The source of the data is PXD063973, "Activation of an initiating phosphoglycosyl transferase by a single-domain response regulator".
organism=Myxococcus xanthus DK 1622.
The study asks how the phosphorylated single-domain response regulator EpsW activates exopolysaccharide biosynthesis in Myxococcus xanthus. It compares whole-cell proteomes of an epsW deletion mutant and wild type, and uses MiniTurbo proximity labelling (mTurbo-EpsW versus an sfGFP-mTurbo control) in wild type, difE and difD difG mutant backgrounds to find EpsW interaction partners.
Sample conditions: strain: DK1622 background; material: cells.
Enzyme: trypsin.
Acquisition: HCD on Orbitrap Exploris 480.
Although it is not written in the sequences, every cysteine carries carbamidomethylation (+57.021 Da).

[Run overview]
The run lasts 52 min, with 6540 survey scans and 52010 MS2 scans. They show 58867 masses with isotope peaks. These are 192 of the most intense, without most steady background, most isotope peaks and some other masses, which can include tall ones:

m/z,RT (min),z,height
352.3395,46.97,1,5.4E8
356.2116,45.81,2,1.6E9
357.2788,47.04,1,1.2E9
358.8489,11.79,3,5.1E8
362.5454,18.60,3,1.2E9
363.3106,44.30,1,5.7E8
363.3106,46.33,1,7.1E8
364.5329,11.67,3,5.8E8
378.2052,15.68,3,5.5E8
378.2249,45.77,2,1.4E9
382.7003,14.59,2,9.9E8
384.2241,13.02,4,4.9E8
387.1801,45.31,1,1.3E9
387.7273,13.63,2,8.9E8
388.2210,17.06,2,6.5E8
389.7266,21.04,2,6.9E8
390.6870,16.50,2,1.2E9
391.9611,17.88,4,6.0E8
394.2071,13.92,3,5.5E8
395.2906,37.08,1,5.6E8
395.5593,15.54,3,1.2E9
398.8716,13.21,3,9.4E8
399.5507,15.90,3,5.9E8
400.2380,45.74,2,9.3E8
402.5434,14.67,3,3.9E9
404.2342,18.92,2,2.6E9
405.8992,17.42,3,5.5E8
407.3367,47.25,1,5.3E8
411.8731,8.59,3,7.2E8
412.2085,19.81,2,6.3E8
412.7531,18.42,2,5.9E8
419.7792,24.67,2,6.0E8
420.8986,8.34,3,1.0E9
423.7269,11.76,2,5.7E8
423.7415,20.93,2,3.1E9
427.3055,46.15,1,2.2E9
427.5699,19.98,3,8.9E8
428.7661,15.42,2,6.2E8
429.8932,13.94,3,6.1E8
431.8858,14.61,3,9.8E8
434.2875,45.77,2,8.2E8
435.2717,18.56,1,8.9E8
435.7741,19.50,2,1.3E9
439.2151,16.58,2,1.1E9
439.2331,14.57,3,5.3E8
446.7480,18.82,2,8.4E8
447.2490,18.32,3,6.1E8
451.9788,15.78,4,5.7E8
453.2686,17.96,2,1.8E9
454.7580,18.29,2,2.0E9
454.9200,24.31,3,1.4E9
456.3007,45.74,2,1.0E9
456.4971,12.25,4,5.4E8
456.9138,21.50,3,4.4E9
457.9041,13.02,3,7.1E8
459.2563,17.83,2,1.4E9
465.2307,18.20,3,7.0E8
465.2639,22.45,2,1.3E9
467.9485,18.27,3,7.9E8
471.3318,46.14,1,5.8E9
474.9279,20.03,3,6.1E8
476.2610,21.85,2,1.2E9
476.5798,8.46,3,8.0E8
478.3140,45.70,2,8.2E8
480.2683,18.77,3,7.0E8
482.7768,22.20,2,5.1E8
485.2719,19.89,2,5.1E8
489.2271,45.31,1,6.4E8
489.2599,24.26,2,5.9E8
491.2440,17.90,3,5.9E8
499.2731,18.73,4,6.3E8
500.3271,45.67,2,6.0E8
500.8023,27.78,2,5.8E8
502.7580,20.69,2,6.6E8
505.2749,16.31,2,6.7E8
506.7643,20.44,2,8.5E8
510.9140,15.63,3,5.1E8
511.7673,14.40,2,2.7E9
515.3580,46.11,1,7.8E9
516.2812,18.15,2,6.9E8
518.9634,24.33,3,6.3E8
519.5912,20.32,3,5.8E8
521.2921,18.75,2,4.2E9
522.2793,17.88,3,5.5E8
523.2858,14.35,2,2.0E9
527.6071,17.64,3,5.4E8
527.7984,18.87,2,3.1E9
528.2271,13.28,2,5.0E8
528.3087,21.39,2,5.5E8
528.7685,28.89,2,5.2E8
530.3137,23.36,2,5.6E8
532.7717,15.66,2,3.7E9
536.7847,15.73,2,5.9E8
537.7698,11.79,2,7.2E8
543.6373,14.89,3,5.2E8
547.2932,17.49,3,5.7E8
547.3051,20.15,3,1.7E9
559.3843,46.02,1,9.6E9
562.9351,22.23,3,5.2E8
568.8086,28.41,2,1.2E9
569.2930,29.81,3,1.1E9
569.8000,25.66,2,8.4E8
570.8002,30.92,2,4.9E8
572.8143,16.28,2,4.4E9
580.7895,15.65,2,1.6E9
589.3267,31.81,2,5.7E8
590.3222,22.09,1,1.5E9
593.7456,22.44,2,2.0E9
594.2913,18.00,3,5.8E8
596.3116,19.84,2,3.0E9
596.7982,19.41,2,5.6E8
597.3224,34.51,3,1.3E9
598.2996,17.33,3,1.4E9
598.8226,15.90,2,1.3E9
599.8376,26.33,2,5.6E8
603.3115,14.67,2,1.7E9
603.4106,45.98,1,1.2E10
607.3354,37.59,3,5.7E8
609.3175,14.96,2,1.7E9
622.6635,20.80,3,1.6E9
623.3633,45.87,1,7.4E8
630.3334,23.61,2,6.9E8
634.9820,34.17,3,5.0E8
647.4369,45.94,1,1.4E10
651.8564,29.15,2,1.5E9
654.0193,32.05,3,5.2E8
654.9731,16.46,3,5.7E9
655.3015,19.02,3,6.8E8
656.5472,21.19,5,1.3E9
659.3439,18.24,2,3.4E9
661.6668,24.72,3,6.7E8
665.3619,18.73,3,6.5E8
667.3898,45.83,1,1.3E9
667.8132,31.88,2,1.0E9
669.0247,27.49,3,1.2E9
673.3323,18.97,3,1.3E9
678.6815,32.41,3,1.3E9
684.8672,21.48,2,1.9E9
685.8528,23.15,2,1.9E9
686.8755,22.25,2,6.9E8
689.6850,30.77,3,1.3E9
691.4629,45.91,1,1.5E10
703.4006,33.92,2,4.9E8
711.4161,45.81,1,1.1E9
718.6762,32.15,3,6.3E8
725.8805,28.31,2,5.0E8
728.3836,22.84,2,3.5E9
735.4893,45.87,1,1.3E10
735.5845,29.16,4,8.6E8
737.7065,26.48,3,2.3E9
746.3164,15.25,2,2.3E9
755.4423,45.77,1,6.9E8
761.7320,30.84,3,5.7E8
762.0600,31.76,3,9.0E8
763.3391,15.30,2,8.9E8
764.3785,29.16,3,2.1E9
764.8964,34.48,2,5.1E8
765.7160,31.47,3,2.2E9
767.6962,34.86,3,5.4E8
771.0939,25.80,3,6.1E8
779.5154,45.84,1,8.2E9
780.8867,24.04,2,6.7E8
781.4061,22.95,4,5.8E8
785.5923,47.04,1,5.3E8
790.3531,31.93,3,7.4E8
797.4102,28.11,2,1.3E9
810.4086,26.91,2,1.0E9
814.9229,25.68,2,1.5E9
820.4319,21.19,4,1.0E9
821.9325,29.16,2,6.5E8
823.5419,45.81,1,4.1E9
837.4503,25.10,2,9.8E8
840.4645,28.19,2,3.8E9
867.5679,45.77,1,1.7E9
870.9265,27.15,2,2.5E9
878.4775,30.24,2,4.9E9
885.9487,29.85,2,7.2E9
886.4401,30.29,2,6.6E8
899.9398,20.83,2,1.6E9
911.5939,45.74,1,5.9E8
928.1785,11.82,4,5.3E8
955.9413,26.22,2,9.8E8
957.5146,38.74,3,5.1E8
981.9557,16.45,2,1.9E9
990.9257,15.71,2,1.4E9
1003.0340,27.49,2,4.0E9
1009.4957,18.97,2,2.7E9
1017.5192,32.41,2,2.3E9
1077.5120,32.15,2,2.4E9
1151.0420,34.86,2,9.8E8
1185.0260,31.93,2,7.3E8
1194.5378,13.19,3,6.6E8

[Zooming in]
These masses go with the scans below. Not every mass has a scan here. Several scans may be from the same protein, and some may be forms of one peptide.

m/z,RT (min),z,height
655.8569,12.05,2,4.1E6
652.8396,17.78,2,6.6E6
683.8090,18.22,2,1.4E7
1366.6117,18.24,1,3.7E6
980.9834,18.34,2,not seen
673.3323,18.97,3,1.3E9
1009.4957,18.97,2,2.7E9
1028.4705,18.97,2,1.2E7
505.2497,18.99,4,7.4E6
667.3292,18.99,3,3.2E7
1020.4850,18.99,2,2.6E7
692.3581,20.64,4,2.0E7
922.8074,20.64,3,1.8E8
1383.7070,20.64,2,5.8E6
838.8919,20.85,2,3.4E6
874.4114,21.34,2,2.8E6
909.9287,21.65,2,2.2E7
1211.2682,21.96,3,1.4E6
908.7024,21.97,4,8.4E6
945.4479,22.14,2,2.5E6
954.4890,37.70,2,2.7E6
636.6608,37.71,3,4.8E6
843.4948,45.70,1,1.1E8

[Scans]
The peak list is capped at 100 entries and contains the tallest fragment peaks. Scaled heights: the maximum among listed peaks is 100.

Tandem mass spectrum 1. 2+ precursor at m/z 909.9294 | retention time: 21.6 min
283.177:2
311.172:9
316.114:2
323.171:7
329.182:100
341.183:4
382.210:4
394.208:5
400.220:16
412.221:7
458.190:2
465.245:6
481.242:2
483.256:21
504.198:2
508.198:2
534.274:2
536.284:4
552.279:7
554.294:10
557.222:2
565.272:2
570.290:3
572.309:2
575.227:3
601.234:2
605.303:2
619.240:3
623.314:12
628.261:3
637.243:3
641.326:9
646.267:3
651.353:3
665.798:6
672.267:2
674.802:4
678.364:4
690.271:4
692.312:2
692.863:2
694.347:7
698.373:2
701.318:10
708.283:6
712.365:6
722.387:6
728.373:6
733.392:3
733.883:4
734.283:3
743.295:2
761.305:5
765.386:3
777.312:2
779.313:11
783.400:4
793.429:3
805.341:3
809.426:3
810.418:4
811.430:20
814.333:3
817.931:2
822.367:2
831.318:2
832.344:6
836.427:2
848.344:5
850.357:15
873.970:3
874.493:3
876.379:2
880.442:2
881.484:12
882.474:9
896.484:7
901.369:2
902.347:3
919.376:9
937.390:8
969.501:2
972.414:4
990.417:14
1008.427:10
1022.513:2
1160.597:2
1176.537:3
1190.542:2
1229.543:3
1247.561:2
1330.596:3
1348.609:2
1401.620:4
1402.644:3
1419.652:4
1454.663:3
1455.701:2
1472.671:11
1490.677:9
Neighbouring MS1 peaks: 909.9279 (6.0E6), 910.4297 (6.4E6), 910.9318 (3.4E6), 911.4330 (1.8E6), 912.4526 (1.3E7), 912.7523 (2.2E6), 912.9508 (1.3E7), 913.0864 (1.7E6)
Fragment assignments:
- 329.182: y4
- 483.256: internal PAATAA
- 811.430: y10
- 400.220: y5
- 850.357: b9
- 990.417: b11-H2O
- 1472.671: b17-H2O
- 779.313: b8
- 1008.427: b11
- 554.294: y7-H2O
- 919.376: b10-H2O
- 882.474: y11
- 1490.677: b17
- 311.172: y4-H2O
- 937.390: b10
- 412.221: internal PAATA
- 708.283: b7
- 832.344: b9-H2O
- 761.305: b8-H2O
- 341.183: internal PAAT
- 1401.620: b16-H2O
- 1419.652: b16
- 690.271: b7-H2O
- 793.429: y10-H2O
- 1330.596: b15-H2O
- 1176.537: b13
- 637.243: b6
- 619.240: b6-H2O
- 1229.543: b14-H2O
- 316.114: internal DEA
- 508.198: b5
- 1247.561: b14
- 1348.609: b15
- 822.367: a9
- 969.501: y12
- 1022.513: y13-H2O
- 572.309: y7
Proposed peptide: GFSTDEAAASAPAATAAPAAA 0.99

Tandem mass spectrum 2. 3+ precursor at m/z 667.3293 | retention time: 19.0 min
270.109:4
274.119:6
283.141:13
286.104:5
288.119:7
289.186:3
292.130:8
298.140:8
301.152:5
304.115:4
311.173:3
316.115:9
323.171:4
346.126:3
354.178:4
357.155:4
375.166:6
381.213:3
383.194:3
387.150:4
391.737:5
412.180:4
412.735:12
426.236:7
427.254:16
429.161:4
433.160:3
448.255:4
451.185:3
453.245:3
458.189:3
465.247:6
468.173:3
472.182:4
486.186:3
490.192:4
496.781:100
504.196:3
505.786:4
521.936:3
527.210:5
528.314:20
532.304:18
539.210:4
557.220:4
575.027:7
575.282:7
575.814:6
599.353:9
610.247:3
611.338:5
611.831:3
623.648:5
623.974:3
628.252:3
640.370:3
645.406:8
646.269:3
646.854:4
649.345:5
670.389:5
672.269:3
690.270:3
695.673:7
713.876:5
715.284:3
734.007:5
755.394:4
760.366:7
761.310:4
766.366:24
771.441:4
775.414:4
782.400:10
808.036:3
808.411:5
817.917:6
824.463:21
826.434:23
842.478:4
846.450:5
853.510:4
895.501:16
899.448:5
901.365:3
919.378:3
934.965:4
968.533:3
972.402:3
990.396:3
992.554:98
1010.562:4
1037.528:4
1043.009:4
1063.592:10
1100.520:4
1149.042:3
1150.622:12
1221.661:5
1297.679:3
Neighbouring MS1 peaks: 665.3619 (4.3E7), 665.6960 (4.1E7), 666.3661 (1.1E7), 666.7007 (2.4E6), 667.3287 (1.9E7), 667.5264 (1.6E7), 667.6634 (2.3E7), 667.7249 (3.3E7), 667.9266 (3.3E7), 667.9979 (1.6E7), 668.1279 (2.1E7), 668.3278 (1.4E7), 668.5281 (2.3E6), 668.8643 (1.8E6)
Fragment assignments: none made
Proposed peptide: unknown

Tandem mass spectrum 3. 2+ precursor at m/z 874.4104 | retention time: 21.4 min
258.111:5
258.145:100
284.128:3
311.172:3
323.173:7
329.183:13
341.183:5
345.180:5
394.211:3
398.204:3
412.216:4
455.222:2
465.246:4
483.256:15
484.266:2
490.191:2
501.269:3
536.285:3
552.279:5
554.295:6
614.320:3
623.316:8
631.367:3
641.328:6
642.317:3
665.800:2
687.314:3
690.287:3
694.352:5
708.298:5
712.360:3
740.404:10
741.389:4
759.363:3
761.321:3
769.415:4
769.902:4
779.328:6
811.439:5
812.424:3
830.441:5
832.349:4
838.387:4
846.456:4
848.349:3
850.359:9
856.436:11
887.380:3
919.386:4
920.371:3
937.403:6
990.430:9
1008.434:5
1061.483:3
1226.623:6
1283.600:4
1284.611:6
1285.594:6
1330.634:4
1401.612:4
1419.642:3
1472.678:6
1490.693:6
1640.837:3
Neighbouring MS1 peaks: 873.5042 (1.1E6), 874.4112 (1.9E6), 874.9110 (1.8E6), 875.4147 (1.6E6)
Compared with scan 1, the neutral mass is about 71.04 Da lighter. Shared peaks include that scan's b7, b8, b9, b10, b11, b16 and b17. Shifted by that mass: scan 1's y4 to 258.145 (y3 here), y5 to 329.183 (y4 here), y7 to 501.269 (y6 here), y10 to 740.404 (y9 here), y11 to 811.439 (y10 here).
Fragment assignments:
- 258.145: y3
- 483.256: y6-H2O
- 329.183: y4
- 740.404: y9
- 990.430: b11-H2O
- 850.359: b9
- 554.295: y7-H2O
- 779.328: b8
- 937.403: b10
- 1490.693: b17
- 1472.678: b17-H2O
- 1008.434: b11
- 811.439: y10
- 341.183: internal PAAT
- 708.298: b7
- 832.349: b9-H2O
- 919.386: b10-H2O
- 1401.612: b16-H2O
- 761.321: b8-H2O
- 1419.642: b16
- 311.172: y4-H2O
- 501.269: y6
- 690.287: b7-H2O
- 490.191: b5-H2O
Proposed peptide: GFSTDEAAASAPAATAAPAA 0.90

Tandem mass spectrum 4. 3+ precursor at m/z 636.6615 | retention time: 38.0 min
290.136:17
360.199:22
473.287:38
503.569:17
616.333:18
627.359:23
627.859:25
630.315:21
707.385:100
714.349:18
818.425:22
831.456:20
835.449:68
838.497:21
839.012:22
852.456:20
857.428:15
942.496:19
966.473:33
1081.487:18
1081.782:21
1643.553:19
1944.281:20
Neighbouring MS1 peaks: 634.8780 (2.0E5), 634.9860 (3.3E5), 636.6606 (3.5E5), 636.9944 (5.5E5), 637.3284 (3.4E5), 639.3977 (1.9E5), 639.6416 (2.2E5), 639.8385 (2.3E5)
Fragment assignments:
- 707.385: y6
- 835.449: y7
- 473.287: y4
- 966.473: y8
- 627.359: b6
- 818.425: y7-NH3
- 360.199: y3
- 942.496: b8
Proposed peptide: VLVESVEWMQAYLNAR 0.90

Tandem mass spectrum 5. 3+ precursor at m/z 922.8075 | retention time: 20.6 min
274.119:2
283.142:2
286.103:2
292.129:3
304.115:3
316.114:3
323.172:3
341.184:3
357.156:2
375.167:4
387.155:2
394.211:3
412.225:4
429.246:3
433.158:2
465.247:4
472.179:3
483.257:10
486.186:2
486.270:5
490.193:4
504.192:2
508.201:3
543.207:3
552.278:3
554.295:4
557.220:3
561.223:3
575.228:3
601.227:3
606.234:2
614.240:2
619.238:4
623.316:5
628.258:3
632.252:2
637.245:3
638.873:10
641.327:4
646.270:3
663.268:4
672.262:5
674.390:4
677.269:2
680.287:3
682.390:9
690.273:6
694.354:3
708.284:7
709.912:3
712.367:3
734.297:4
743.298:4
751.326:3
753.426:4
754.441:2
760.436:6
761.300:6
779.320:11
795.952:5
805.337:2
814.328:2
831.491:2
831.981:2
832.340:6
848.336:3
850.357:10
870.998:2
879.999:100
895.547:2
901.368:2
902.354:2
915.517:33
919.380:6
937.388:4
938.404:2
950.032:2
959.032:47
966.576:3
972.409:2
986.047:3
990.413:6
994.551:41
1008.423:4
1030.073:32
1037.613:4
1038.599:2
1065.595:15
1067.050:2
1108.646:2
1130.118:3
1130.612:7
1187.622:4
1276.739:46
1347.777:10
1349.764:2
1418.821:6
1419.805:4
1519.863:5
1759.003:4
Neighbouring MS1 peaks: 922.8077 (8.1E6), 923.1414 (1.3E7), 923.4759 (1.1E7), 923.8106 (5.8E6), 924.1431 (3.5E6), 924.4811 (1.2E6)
Relative to scan 1, the neutral mass is about 947.56 Da heavier. Recurring here: that scan's b5, b6, b7, b8, b9, b10 and b11. Shifted by that mass: that scan's y4 to 1276.739 (y15 here), y5 to 1347.777 (y16 here), y7 to 1519.863 (y18 here), y10 to 1759.003 (y21 here).
Fragment assignments:
- 879.999: y21^2+
- 959.032: y23^2+
- 1276.739: y15
- 994.551: y24^2+
- 915.517: y22^2+
- 1030.073: y25^2+
- 1065.595: y26^2+
- 779.320: b8
- 1347.777: y16
- 850.357: b9
- 483.257: internal PAATAA
- 638.873: y15^2+
- 682.390: y8
- 708.284: b7
- 1130.612: y27^2+ isotope
- 990.413: b11-H2O
- 919.380: b10-H2O
- 690.273: b7-H2O
- 1418.821: y17
- 760.436: y18^2+
- 832.340: b9-H2O
- 486.270: y6
- 795.952: y19^2+
- 1519.863: y18
- 412.225: y5-NH3
- 753.426: y9
- 1759.003: y21
- 465.247: internal PVGPGG
- 674.390: y16^2+
- 1187.622: y28^2+
- 490.193: b5-H2O
- 1037.613: y12
- 937.388: b10
- 375.167: b4-H2O
- 1008.423: b11
- 619.238: b6-H2O
- 966.576: y11
- 316.114: internal DEA
- 1130.118: y27^2+
- 986.047: y24-NH3^2+
- 341.184: internal PAAT
- 292.129: b3
- 508.201: b5
- 429.246: y5
- 637.245: b6
- 304.115: internal STD
- 709.912: y17^2+
- 751.326: a8
- 680.287: a7
- 870.998: y21-H2O^2+
- 895.547: y10
- 274.119: b3-H2O
- 1108.646: y13
- 286.103: internal STD-H2O
- 283.142: internal PGGA
- 950.032: y23-H2O^2+
- 433.158: internal STDE
Proposed peptide: GFSTDEAAASAPAATAAPAAAAK(me)APVGPGGAK 0.90

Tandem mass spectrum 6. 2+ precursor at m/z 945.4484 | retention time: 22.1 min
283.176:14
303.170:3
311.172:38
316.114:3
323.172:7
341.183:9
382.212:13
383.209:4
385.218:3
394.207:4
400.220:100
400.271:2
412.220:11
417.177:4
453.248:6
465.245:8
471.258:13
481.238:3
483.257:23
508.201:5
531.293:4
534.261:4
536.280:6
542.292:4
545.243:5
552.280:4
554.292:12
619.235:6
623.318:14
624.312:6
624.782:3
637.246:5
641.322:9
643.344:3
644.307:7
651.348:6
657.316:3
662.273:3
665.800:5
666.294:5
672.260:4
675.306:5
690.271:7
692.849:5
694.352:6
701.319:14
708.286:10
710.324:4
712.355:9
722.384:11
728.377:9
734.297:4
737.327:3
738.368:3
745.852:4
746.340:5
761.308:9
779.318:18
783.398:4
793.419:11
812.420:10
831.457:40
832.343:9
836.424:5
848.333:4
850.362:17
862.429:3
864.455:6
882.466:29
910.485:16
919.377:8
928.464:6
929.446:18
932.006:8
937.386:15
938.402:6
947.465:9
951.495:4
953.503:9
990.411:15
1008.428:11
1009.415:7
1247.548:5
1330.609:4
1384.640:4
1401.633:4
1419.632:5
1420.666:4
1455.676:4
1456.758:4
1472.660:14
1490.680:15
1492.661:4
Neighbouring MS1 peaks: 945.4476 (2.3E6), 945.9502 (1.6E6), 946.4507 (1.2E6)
Against scan 1, this peptide measures about 71.04 Da heavier. The peaks in common include that scan's b7, b8, b9, b10, b11, b14, b16 and b17. Shifted by that mass: scan 1's y4 to 400.220 (y5 here), y5 to 471.258 (y6 here), y7 to 643.344 (y8 here), y10 to 882.466 (y11 here), y11 to 953.503 (y12 here).
Fragment assignments:
- 400.220: y5
- 311.172: internal APAA
- 882.466: y11
- 483.257: internal PAATAA
- 779.318: b8
- 850.362: b9
- 990.411: b11-H2O
- 1490.680: b17
- 937.386: b10
- 1472.660: b17-H2O
- 471.258: y6
- 1008.428: b11
- 412.220: internal PAATA
- 708.286: b7
- 953.503: y12
- 761.308: b8-H2O
- 832.343: b9-H2O
- 341.183: internal PAAT
- 919.377: b10-H2O
- 690.271: b7-H2O
- 864.455: y11-H2O
- 619.235: b6-H2O
- 1419.632: b16
- 1247.548: b14
- 637.246: b6
- 508.201: b5
- 1401.633: b16-H2O
- 542.292: y7
- 1330.609: b15-H2O
- 643.344: y8
- 316.114: internal DEA
- 303.170: y4
Proposed peptide: GFSTDEAAASAPAATAAPAAAA 0.99

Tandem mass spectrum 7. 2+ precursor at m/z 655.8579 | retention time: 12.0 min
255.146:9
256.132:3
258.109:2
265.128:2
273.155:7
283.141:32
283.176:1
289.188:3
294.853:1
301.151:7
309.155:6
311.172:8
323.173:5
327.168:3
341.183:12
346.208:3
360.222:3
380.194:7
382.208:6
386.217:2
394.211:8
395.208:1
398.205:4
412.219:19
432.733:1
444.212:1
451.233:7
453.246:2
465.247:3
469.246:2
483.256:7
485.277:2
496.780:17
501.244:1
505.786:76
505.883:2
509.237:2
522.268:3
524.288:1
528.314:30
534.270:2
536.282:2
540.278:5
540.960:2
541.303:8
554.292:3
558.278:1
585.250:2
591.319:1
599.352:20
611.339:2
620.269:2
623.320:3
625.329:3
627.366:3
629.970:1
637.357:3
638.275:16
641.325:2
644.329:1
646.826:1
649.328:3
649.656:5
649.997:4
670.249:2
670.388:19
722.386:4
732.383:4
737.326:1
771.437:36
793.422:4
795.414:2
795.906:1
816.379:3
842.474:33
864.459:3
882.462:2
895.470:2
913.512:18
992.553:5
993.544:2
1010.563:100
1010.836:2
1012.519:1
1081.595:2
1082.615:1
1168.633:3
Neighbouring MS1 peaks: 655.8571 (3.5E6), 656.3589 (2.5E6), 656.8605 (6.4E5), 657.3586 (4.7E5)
Fragment assignments:
- 1010.563: y12
- 505.786: y12^2+
- 771.437: y9
- 842.474: y10
- 283.141: b4-H2O
- 528.314: y6
- 599.352: y7
- 412.219: internal PAATA
- 670.388: y8
- 913.512: y11
- 496.780: y12-H2O^2+
- 341.183: internal PAAT
- 541.303: y13^2+
- 311.172: internal APAA
- 483.256: internal PAATAA
- 301.151: b4
- 451.233: b6-H2O
- 273.155: a4
- 380.194: b5-H2O
- 382.208: internal PAAAA
- 992.553: y12-H2O
- 540.278: b7
- 398.205: b5
- 289.188: y3
- 1168.633: y14
- 623.320: b8-H2O
- 522.268: b7-H2O
- 256.132: internal SAP
- 360.222: y4
- 327.168: internal ASAP
- 1081.595: y13
- 641.325: b8
- 993.544: y12-NH3
- 469.246: b6
- 611.339: y15-H2O^2+
Proposed peptide: AASAPAATAAPAAAAK 0.99

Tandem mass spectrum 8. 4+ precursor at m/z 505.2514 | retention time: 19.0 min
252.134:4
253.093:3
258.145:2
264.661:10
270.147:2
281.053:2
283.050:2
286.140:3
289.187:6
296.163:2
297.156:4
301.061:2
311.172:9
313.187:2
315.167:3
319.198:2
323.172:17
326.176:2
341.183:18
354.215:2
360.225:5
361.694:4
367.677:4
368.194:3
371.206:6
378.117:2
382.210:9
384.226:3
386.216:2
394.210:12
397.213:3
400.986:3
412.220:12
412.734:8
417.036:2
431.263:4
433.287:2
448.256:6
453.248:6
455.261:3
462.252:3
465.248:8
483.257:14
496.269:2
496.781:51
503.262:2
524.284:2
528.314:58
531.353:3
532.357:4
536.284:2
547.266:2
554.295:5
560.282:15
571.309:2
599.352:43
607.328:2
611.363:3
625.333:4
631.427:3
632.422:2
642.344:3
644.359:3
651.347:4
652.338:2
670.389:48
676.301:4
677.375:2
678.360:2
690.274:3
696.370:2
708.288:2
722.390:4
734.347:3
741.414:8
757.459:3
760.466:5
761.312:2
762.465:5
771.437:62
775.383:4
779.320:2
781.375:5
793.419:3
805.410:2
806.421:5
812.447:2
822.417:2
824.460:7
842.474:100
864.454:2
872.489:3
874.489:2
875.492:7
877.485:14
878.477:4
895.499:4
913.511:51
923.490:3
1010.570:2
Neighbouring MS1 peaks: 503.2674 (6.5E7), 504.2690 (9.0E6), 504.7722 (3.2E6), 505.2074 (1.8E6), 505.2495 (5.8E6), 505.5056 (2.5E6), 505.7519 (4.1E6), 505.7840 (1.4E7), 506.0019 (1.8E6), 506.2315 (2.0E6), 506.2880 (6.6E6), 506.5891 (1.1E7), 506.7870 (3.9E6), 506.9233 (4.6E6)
Relative to scan 6, this peptide measures about 128.09 Da heavier. Shared peaks include scan 6's b7 and b8. Shifted by that mass: scan 6's y4 to 431.263 (y5 here), y5 to 528.314 (y6 here), y6 to 599.352 (y7 here), y7 to 670.389 (y8 here), y8 to 771.437 (y9 here).
Fragment assignments:
- 842.474: y10
- 771.437: y9
- 528.314: y6
- 496.781: y12-H2O^2+
- 913.511: y11
- 670.389: y8
- 599.352: y7
- 341.183: internal PAAT
- 483.257: internal PAATAA
- 412.220: internal PAATA
- 264.661: y6^2+
- 311.172: internal APAA
- 382.210: internal PAAAA
- 412.734: y10-H2O^2+
- 824.460: y10-H2O
- 289.187: y3
- 448.256: y11-H2O^2+
- 360.225: y4
- 895.499: y11-H2O
- 431.263: y5
- 315.167: internal AATA
- 690.274: b7-H2O
- 761.312: b8-H2O
- 708.288: b7
- 779.320: b8
- 1010.570: y12
Proposed peptide: GFSTDEAAASAPAATAAPAAAAK 0.99

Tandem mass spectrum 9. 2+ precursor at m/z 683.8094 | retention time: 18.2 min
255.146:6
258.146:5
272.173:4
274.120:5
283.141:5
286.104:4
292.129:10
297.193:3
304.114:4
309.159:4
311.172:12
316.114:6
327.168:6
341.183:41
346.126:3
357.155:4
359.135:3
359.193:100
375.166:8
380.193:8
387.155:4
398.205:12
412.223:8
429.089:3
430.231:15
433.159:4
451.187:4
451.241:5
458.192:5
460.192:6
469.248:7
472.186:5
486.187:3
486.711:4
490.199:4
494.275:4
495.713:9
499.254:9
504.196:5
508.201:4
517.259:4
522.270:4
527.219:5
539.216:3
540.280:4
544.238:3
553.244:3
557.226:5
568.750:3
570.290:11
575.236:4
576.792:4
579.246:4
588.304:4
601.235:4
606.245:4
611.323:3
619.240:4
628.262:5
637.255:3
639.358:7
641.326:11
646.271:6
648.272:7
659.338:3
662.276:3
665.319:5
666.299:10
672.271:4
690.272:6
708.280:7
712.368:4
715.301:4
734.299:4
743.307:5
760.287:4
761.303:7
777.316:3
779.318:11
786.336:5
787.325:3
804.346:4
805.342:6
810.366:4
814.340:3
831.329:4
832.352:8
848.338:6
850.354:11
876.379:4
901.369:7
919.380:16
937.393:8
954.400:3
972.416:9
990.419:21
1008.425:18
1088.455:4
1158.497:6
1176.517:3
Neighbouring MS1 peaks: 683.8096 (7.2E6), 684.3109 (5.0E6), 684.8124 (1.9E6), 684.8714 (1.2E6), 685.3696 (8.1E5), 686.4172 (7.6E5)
Against scan 3, the neutral mass is about 381.20 Da lighter. The peaks in common include that scan's b8, b9, b10 and b11. Shifted by that mass: scan 3's y9 to 359.193 (y4 here), y10 to 430.231 (y5 here).
Fragment assignments:
- 359.193: y4
- 341.183: y4-H2O
- 990.419: b11-H2O
- 1008.425: b11
- 919.380: b10-H2O
- 430.231: y5
- 311.172: internal APAA
- 641.326: y8-H2O
- 850.354: b9
- 570.290: y7-H2O
- 779.318: b8
- 292.129: b3
- 499.254: y6-H2O
- 375.166: b4-H2O
- 937.393: b10
- 412.223: y5-H2O
- 832.352: b9-H2O
- 761.303: b8-H2O
- 708.280: b7
- 316.114: internal DEA
- 690.272: b7-H2O
- 1158.497: b13-H2O
- 327.168: internal ASAP
- 274.120: b3-H2O
- 304.114: internal STD
- 712.368: y9-H2O
- 433.159: internal STDE
- 286.104: internal STD-H2O
- 517.259: y6
- 588.304: y7
- 508.201: b5
- 490.199: b5-H2O
- 619.240: b6-H2O
- 659.338: y8
- 1176.517: b13
- 346.126: internal TDE
- 637.255: b6
Proposed peptide: GFSTDEAAASAPAAT 0.99

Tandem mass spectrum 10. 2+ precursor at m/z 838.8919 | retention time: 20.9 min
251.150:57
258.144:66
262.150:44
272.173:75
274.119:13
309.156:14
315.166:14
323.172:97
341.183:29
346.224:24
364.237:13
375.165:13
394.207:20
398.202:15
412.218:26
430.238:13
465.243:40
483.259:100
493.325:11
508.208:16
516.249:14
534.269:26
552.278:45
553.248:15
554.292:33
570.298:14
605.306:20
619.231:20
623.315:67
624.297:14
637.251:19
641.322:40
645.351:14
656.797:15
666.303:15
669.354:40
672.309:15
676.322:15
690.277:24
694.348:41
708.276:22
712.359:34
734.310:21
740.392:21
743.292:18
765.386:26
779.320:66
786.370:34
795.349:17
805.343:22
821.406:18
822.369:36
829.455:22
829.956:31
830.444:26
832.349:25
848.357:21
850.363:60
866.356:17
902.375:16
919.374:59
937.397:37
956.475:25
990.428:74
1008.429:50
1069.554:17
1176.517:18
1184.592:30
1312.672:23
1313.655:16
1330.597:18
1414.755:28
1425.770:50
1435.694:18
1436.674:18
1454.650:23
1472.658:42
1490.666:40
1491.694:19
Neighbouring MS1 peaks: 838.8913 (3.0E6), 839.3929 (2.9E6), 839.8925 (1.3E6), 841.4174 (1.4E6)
Against scan 3, the neutral mass is about 71.04 Da lighter. The peaks in common include that scan's b8, b9, b10, b11 and b17. Moved by the same mass: that scan's b7 to 637.251 (b6 here), y4 to 258.144 (y3 here), y6 to 430.238 (y5 here), y9 to 669.354 (y8 here), y10 to 740.392 (y9 here).
Fragment assignments:
- 483.259: y6-H2O
- 990.428: b11-H2O
- 258.144: y3
- 779.320: b8
- 850.363: b9
- 919.374: b10-H2O
- 1008.429: b11
- 1472.658: y17
- 1490.666: b17
- 669.354: y8
- 937.397: b10
- 554.292: y7-H2O
- 341.183: internal PAAT
- 412.218: y5-H2O
- 832.349: b9-H2O
- 690.277: b7-H2O
- 1454.650: y17-H2O
- 708.276: b7
- 740.392: y9
- 619.231: b6-H2O
- 637.251: b6
- 1176.517: b13
- 1330.597: b15-H2O
- 508.208: b5
- 315.166: internal AATA
- 274.119: b3-H2O
- 375.165: b4-H2O
- 430.238: y5
Proposed peptide: GFSTDEAAASAPAATAAPA 0.99

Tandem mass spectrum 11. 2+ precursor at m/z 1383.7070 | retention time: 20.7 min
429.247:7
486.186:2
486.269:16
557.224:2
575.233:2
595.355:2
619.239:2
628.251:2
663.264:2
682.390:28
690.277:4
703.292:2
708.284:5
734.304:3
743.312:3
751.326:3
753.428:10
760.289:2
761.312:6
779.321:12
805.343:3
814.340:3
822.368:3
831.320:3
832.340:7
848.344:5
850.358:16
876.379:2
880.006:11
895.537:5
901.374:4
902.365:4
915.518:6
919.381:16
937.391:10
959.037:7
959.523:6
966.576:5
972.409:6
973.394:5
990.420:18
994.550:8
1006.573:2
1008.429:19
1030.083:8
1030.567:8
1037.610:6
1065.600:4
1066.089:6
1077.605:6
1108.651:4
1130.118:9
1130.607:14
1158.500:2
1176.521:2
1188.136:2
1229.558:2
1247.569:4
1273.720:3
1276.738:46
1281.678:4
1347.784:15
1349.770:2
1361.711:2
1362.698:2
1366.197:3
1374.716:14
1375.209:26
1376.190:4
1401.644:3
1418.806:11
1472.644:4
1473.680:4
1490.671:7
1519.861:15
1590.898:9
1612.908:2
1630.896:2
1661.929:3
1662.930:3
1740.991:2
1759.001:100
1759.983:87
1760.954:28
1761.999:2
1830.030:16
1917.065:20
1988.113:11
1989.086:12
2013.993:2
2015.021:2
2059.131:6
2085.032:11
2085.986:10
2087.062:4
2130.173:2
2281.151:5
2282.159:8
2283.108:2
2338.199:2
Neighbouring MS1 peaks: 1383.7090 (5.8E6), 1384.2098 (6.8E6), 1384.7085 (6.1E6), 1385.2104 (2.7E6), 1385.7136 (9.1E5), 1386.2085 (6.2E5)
Same neutral mass as scan 5, in a different charge state and at about the same time. Recurring here: scan 5's y21, y21^2+, y22^2+, y23^2+, y24^2+, y25^2+, y26^2+ and y27^2+.
Fragment assignments:
- 1759.001: y21
- 1276.738: y15
- 682.390: y8
- 1375.209: prec-NH3^2+
- 1917.065: y23
- 1008.429: b11
- 990.420: b11-H2O
- 1830.030: y22
- 850.358: b9
- 486.269: y6
- 919.381: b10-H2O
- 1519.861: y18
- 1347.784: y16
- 1374.716: prec-H2O^2+
- 779.321: b8
- 1988.113: y24
- 2085.032: b24
- 880.006: y21^2+
- 1418.806: y17
- 753.428: y9
- 937.391: b10
- 1590.898: y19
- 1130.118: y27^2+
- 1030.083: y25^2+
- 2282.159: b26 isotope
- 994.550: y24^2+
- 429.247: y5
- 1490.671: b17
- 959.037: y23^2+
- 832.340: b9-H2O
- 2059.131: y25
- 1037.610: y12
- 761.312: b8-H2O
- 915.518: y22^2+
- 966.576: y11
- 708.284: b7
- 895.537: y10
- 2281.151: b26
- 1065.600: y26^2+
- 1247.569: b14
- 1281.678: y30^2+
- 1108.651: y13
- 690.277: b7-H2O
- 1662.930: y20 isotope
- 1401.644: b16-H2O
- 1661.929: y20
- 751.326: a8
- 822.368: a9
- 1740.991: y21-H2O
- 1158.500: b13-H2O
- 1229.558: b14-H2O
- 619.239: b6-H2O
- 2130.173: y26
- 2013.993: b23
- 2338.199: b27
- 1176.521: b13
Proposed peptide: GFSTDEAAASAPAATAAPAAAAK(me)APVGPGGAK 0.90

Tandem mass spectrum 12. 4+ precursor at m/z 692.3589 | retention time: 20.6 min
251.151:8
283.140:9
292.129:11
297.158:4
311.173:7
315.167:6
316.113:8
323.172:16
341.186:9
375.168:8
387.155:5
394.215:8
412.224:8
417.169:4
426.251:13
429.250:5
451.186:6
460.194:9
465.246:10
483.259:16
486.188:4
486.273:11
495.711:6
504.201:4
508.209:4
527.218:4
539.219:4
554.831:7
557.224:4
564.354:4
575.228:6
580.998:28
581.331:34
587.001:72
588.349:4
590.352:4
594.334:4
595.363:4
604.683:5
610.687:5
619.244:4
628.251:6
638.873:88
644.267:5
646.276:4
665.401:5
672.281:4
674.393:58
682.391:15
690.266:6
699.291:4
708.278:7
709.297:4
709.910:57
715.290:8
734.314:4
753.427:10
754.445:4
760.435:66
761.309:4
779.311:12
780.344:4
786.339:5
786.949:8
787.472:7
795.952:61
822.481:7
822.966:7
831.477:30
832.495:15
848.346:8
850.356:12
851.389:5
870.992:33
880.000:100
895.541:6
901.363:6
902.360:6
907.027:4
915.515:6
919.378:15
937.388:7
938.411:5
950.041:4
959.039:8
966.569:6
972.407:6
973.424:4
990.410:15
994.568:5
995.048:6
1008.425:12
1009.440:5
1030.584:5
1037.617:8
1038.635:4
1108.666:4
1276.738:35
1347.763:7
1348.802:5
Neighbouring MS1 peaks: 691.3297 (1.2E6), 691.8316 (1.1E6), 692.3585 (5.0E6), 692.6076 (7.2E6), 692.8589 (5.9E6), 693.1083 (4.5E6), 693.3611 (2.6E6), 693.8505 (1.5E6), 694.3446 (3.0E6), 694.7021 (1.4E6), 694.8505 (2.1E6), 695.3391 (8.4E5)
The same neutral mass as scan 5, at another charge and at about the same time. The peaks in common include that scan's y16^2+, y17^2+, y18^2+, y19^2+, y21^2+, y22^2+, y23^2+ and y24^2+.
Fragment assignments:
- 880.000: y21^2+
- 638.873: y15^2+
- 587.001: y21^3+
- 760.435: y18^2+
- 795.952: y19^2+
- 674.393: y16^2+
- 709.910: y17^2+
- 1276.738: y15
- 870.992: y21-H2O^2+
- 831.477: y20^2+
- 483.259: internal PAATAA
- 682.391: y8
- 919.378: b10-H2O
- 990.410: b11-H2O
- 426.251: y15^3+
- 1008.425: b11
- 850.356: b9
- 779.311: b8
- 292.129: b3
- 486.273: y6
- 465.246: internal PVGPGG
- 753.427: y9
- 341.186: internal PAAT
- 283.140: internal PGGA
- 316.113: internal DEA
- 1037.617: y12
- 412.224: y5-NH3
- 375.168: b4-H2O
- 959.039: y23^2+
- 786.949: y19-H2O^2+
- 708.278: b7
- 311.173: internal APAA
- 937.388: b10
- 822.481: y20-H2O^2+
- 822.966: y20-NH3^2+
- 1347.763: y16
- 554.831: y13^2+
- 915.515: y22^2+
- 451.186: internal FSTD
- 895.541: y10
- 966.569: y11
- 690.266: b7-H2O
- 315.167: y4-NH3
- 387.155: internal DEAA
- 994.568: y24^2+
- 610.687: y22^3+
- 429.250: y5
- 619.244: b6-H2O
- 761.309: b8-H2O
- 590.352: y14^2+
- 508.209: b5
- 1108.666: y13
- 950.041: y23-H2O^2+
Proposed peptide: GFSTDEAAASAPAATAAPAAAAK(me)APVGPGGAK 0.90

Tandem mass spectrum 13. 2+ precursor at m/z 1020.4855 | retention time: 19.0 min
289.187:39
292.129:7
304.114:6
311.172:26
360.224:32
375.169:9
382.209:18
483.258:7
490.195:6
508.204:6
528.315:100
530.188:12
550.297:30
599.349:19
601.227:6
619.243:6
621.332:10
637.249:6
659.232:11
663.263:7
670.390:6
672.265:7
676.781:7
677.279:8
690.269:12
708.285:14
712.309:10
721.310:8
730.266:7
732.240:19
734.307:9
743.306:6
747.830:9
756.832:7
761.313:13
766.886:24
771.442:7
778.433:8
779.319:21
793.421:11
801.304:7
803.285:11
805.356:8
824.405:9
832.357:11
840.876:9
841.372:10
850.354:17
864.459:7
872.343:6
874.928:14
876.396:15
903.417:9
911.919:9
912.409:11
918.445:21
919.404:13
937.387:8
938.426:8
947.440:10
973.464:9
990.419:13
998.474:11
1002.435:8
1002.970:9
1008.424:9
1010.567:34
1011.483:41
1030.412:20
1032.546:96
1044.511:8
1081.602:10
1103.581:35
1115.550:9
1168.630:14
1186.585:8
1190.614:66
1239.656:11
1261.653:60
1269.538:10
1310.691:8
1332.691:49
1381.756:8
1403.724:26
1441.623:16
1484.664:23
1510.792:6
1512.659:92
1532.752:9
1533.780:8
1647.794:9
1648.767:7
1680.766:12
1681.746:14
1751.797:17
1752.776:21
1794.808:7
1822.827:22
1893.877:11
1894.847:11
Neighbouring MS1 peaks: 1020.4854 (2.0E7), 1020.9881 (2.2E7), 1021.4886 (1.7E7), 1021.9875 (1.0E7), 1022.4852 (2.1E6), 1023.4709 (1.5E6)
Fragment assignments: none made
Proposed peptide: not identified

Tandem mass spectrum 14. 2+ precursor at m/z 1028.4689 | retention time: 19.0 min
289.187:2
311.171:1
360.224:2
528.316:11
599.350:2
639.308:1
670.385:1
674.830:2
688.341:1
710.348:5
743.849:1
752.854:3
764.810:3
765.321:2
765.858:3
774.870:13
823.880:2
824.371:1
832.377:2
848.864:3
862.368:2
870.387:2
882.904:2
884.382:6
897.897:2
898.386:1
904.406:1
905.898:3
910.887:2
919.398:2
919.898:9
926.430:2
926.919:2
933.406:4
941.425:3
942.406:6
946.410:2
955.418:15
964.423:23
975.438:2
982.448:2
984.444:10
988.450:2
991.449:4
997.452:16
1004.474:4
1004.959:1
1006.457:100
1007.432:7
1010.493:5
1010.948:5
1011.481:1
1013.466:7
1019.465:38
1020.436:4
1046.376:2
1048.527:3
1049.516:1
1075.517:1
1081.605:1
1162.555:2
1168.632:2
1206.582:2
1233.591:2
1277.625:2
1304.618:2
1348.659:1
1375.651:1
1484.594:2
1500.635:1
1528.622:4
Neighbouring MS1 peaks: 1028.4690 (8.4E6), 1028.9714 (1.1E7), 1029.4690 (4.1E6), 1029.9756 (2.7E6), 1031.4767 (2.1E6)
Fragment assignments: none made
Proposed peptide: unassigned

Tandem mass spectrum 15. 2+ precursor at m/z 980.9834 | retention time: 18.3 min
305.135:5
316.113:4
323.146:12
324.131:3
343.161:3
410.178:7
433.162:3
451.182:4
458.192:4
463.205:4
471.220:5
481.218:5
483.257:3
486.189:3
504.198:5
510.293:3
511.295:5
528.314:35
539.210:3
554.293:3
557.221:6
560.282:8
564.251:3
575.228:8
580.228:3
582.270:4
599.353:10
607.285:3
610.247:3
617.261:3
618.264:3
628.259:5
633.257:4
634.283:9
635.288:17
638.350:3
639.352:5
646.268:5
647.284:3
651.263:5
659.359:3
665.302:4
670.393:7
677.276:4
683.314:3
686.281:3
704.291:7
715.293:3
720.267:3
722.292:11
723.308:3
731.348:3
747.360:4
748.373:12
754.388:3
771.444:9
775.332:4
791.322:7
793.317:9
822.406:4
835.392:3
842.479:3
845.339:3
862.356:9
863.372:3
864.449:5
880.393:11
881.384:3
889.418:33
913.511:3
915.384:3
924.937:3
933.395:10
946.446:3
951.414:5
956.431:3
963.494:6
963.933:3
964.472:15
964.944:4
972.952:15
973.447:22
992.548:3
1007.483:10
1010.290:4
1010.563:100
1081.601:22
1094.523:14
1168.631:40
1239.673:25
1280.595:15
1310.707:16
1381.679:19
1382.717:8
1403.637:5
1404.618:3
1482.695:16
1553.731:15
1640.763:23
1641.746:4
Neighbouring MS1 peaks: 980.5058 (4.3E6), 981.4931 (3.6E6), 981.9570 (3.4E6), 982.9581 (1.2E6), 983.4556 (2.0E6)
Against scan 8, the neutral mass is about 57.02 Da lighter. The peaks in common include scan 8's y6, y7, y8, y9, y10, y11 and y12. Moved by the same mass: scan 8's b7 to 651.263 (b6 here), b8 to 722.292 (b7 here).
Fragment assignments:
- 1010.563: y12
- 1168.631: y14
- 528.314: y6
- 1239.673: y15
- 1081.601: y13
- 1310.707: y16
- 722.292: b7
- 933.395: b10-H2O
- 599.353: y7
- 862.356: b9-H2O
- 771.444: y9
- 670.393: y8
- 704.291: b7-H2O
- 951.414: b10
- 511.295: y6-NH3
- 651.263: b6
- 633.257: b6-H2O
- 775.332: b8-H2O
- 451.182: b4
- 316.113: internal DEA
- 913.511: y11
- 842.479: y10
- 580.228: b5
- 343.161: internal EAAA
- 483.257: internal PAATAA
- 992.548: y12-H2O
Proposed peptide: FSTDEAAASAPAATAAPAAAAK 0.99

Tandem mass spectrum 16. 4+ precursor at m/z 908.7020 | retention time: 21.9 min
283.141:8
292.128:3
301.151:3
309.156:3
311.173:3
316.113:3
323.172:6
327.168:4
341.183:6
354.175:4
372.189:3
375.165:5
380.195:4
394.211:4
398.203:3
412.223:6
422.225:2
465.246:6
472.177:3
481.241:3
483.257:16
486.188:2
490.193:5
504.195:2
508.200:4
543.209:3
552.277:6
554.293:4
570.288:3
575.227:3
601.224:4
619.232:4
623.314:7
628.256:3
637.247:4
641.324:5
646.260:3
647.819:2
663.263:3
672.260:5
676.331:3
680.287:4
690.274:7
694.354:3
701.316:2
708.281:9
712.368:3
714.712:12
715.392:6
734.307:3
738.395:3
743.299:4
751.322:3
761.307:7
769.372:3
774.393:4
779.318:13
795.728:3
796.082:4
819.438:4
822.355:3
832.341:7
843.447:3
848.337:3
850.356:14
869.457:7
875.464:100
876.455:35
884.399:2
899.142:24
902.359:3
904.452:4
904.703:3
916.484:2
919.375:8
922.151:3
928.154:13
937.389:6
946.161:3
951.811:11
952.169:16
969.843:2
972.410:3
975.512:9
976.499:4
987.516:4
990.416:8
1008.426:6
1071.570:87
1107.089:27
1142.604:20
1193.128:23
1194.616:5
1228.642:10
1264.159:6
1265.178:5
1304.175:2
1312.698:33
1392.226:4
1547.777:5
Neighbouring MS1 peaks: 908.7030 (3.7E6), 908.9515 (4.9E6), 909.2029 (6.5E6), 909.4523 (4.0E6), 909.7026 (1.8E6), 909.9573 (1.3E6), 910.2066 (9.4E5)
Against scan 12, the neutral mass is about 865.37 Da heavier. Shared peaks include scan 12's b3, b5, b7, b8, b9, b10 and b11. Shifted by that mass, divided by the ion's charge: scan 12's y8 to 1547.777 (y16 here), y13^2+ to 987.516 (y21^2+ here), y15^2+ to 1071.570 (y23^2+ here), y15^3+ to 714.712 (y23^3+ here), y16^2+ to 1107.089 (y24^2+ here).
Fragment assignments:
- 875.464: y29^3+
- 1071.570: y23^2+
- 1312.698: y29^2+
- 1107.089: y24^2+
- 899.142: y30^3+
- 1193.128: y26^2+
- 1142.604: y25^2+
- 483.257: internal PAATAA
- 850.356: b9
- 928.154: y31^3+
- 779.318: b8
- 714.712: y23^3+
- 1228.642: y27^2+
- 708.281: b7
- 975.512: y33^3+
- 990.416: b11-H2O
- 283.141: internal PGGA
- 919.375: b10-H2O
- 690.274: b7-H2O
- 761.307: b8-H2O
- 832.341: b9-H2O
- 465.246: internal PVGPGG
- 412.223: internal PAATA
- 341.183: internal PAAT
- 1008.426: b11
- 1264.159: y28^2+
- 937.389: b10
- 375.165: b4-H2O
- 490.193: b5-H2O
- 1547.777: y16
- 987.516: y21^2+
- 680.287: a7
- 619.232: b6-H2O
- 819.438: y27^3+
- 327.168: internal ASAP
- 774.393: y16^2+
- 508.200: b5
- 637.247: b6
- 904.452: prec-NH3^4+
- 676.331: y14^2+
- 738.395: y24^3+
- 311.173: internal APAA
- 769.372: y7
- 301.151: internal AAAS
- 316.113: internal DEA
- 292.128: b3
- 904.703: prec-NH3^4+ isotope
- 751.322: a8
- 372.189: internal GAKD
- 422.225: y4
- 1304.175: y29-NH3^2+
- 916.484: y19^2+
- 884.399: y8
- 647.819: y13^2+
Proposed peptide: GFSTDEAAASAPAATAAPAAAAK(me)APVGPGGAKDAFETSSK 0.85; alternatively anything else 0.15

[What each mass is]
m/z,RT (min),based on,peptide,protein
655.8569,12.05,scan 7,AASAPAATAAPAAAAK,Uncharacterized protein (Q1D9J9)
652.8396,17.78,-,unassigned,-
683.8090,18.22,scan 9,GFSTDEAAASAPAAT,Uncharacterized protein (Q1D9J9)
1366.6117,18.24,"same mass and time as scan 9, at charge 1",GFSTDEAAASAPAAT,Uncharacterized protein (Q1D9J9)
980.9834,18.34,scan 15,FSTDEAAASAPAATAAPAAAAK,Uncharacterized protein (Q1D9J9)
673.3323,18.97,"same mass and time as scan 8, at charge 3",GFSTDEAAASAPAATAAPAAAAK,Uncharacterized protein (Q1D9J9)
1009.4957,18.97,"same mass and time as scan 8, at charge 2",GFSTDEAAASAPAATAAPAAAAK,Uncharacterized protein (Q1D9J9)
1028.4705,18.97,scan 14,unassigned,-
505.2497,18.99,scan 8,GFSTDEAAASAPAATAAPAAAAK,Uncharacterized protein (Q1D9J9)
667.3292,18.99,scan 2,unassigned,-
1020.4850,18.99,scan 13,unassigned,-
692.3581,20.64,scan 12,GFSTDEAAASAPAATAAPAAAAK(me)APVGPGGAK,Uncharacterized protein (Q1D9J9)
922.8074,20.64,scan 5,GFSTDEAAASAPAATAAPAAAAK(me)APVGPGGAK,Uncharacterized protein (Q1D9J9)
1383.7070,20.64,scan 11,GFSTDEAAASAPAATAAPAAAAK(me)APVGPGGAK,Uncharacterized protein (Q1D9J9)
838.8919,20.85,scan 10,GFSTDEAAASAPAATAAPA,Uncharacterized protein (Q1D9J9)
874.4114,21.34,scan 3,GFSTDEAAASAPAATAAPAA,Uncharacterized protein (Q1D9J9)
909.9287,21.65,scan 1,GFSTDEAAASAPAATAAPAAA,Uncharacterized protein (Q1D9J9)
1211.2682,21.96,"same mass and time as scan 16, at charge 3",GFSTDEAAASAPAATAAPAAAAK(me)APVGPGGAKDAFETSSK,Uncharacterized protein (Q1D9J9)
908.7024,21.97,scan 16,GFSTDEAAASAPAATAAPAAAAK(me)APVGPGGAKDAFETSSK,Uncharacterized protein (Q1D9J9)
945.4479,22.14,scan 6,GFSTDEAAASAPAATAAPAAAA,Uncharacterized protein (Q1D9J9)
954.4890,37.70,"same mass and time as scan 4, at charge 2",VLVESVEWMQAYLNAR,Uncharacterized protein (Q1D9J9)
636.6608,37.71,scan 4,VLVESVEWMQAYLNAR,Uncharacterized protein (Q1D9J9)
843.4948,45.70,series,"likely an ethoxylated polymer, in a series 44.026 Da apart in neutral mass",-

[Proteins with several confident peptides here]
- Scans 1, 3, 4, 5, 6, 7, 8, 9, 10, 11, 12, 15 and 16: 11 peptides of Uncharacterized protein (MXAN_2454, Q1D9J9). These scans cover residues 95-150 of its 193 residues.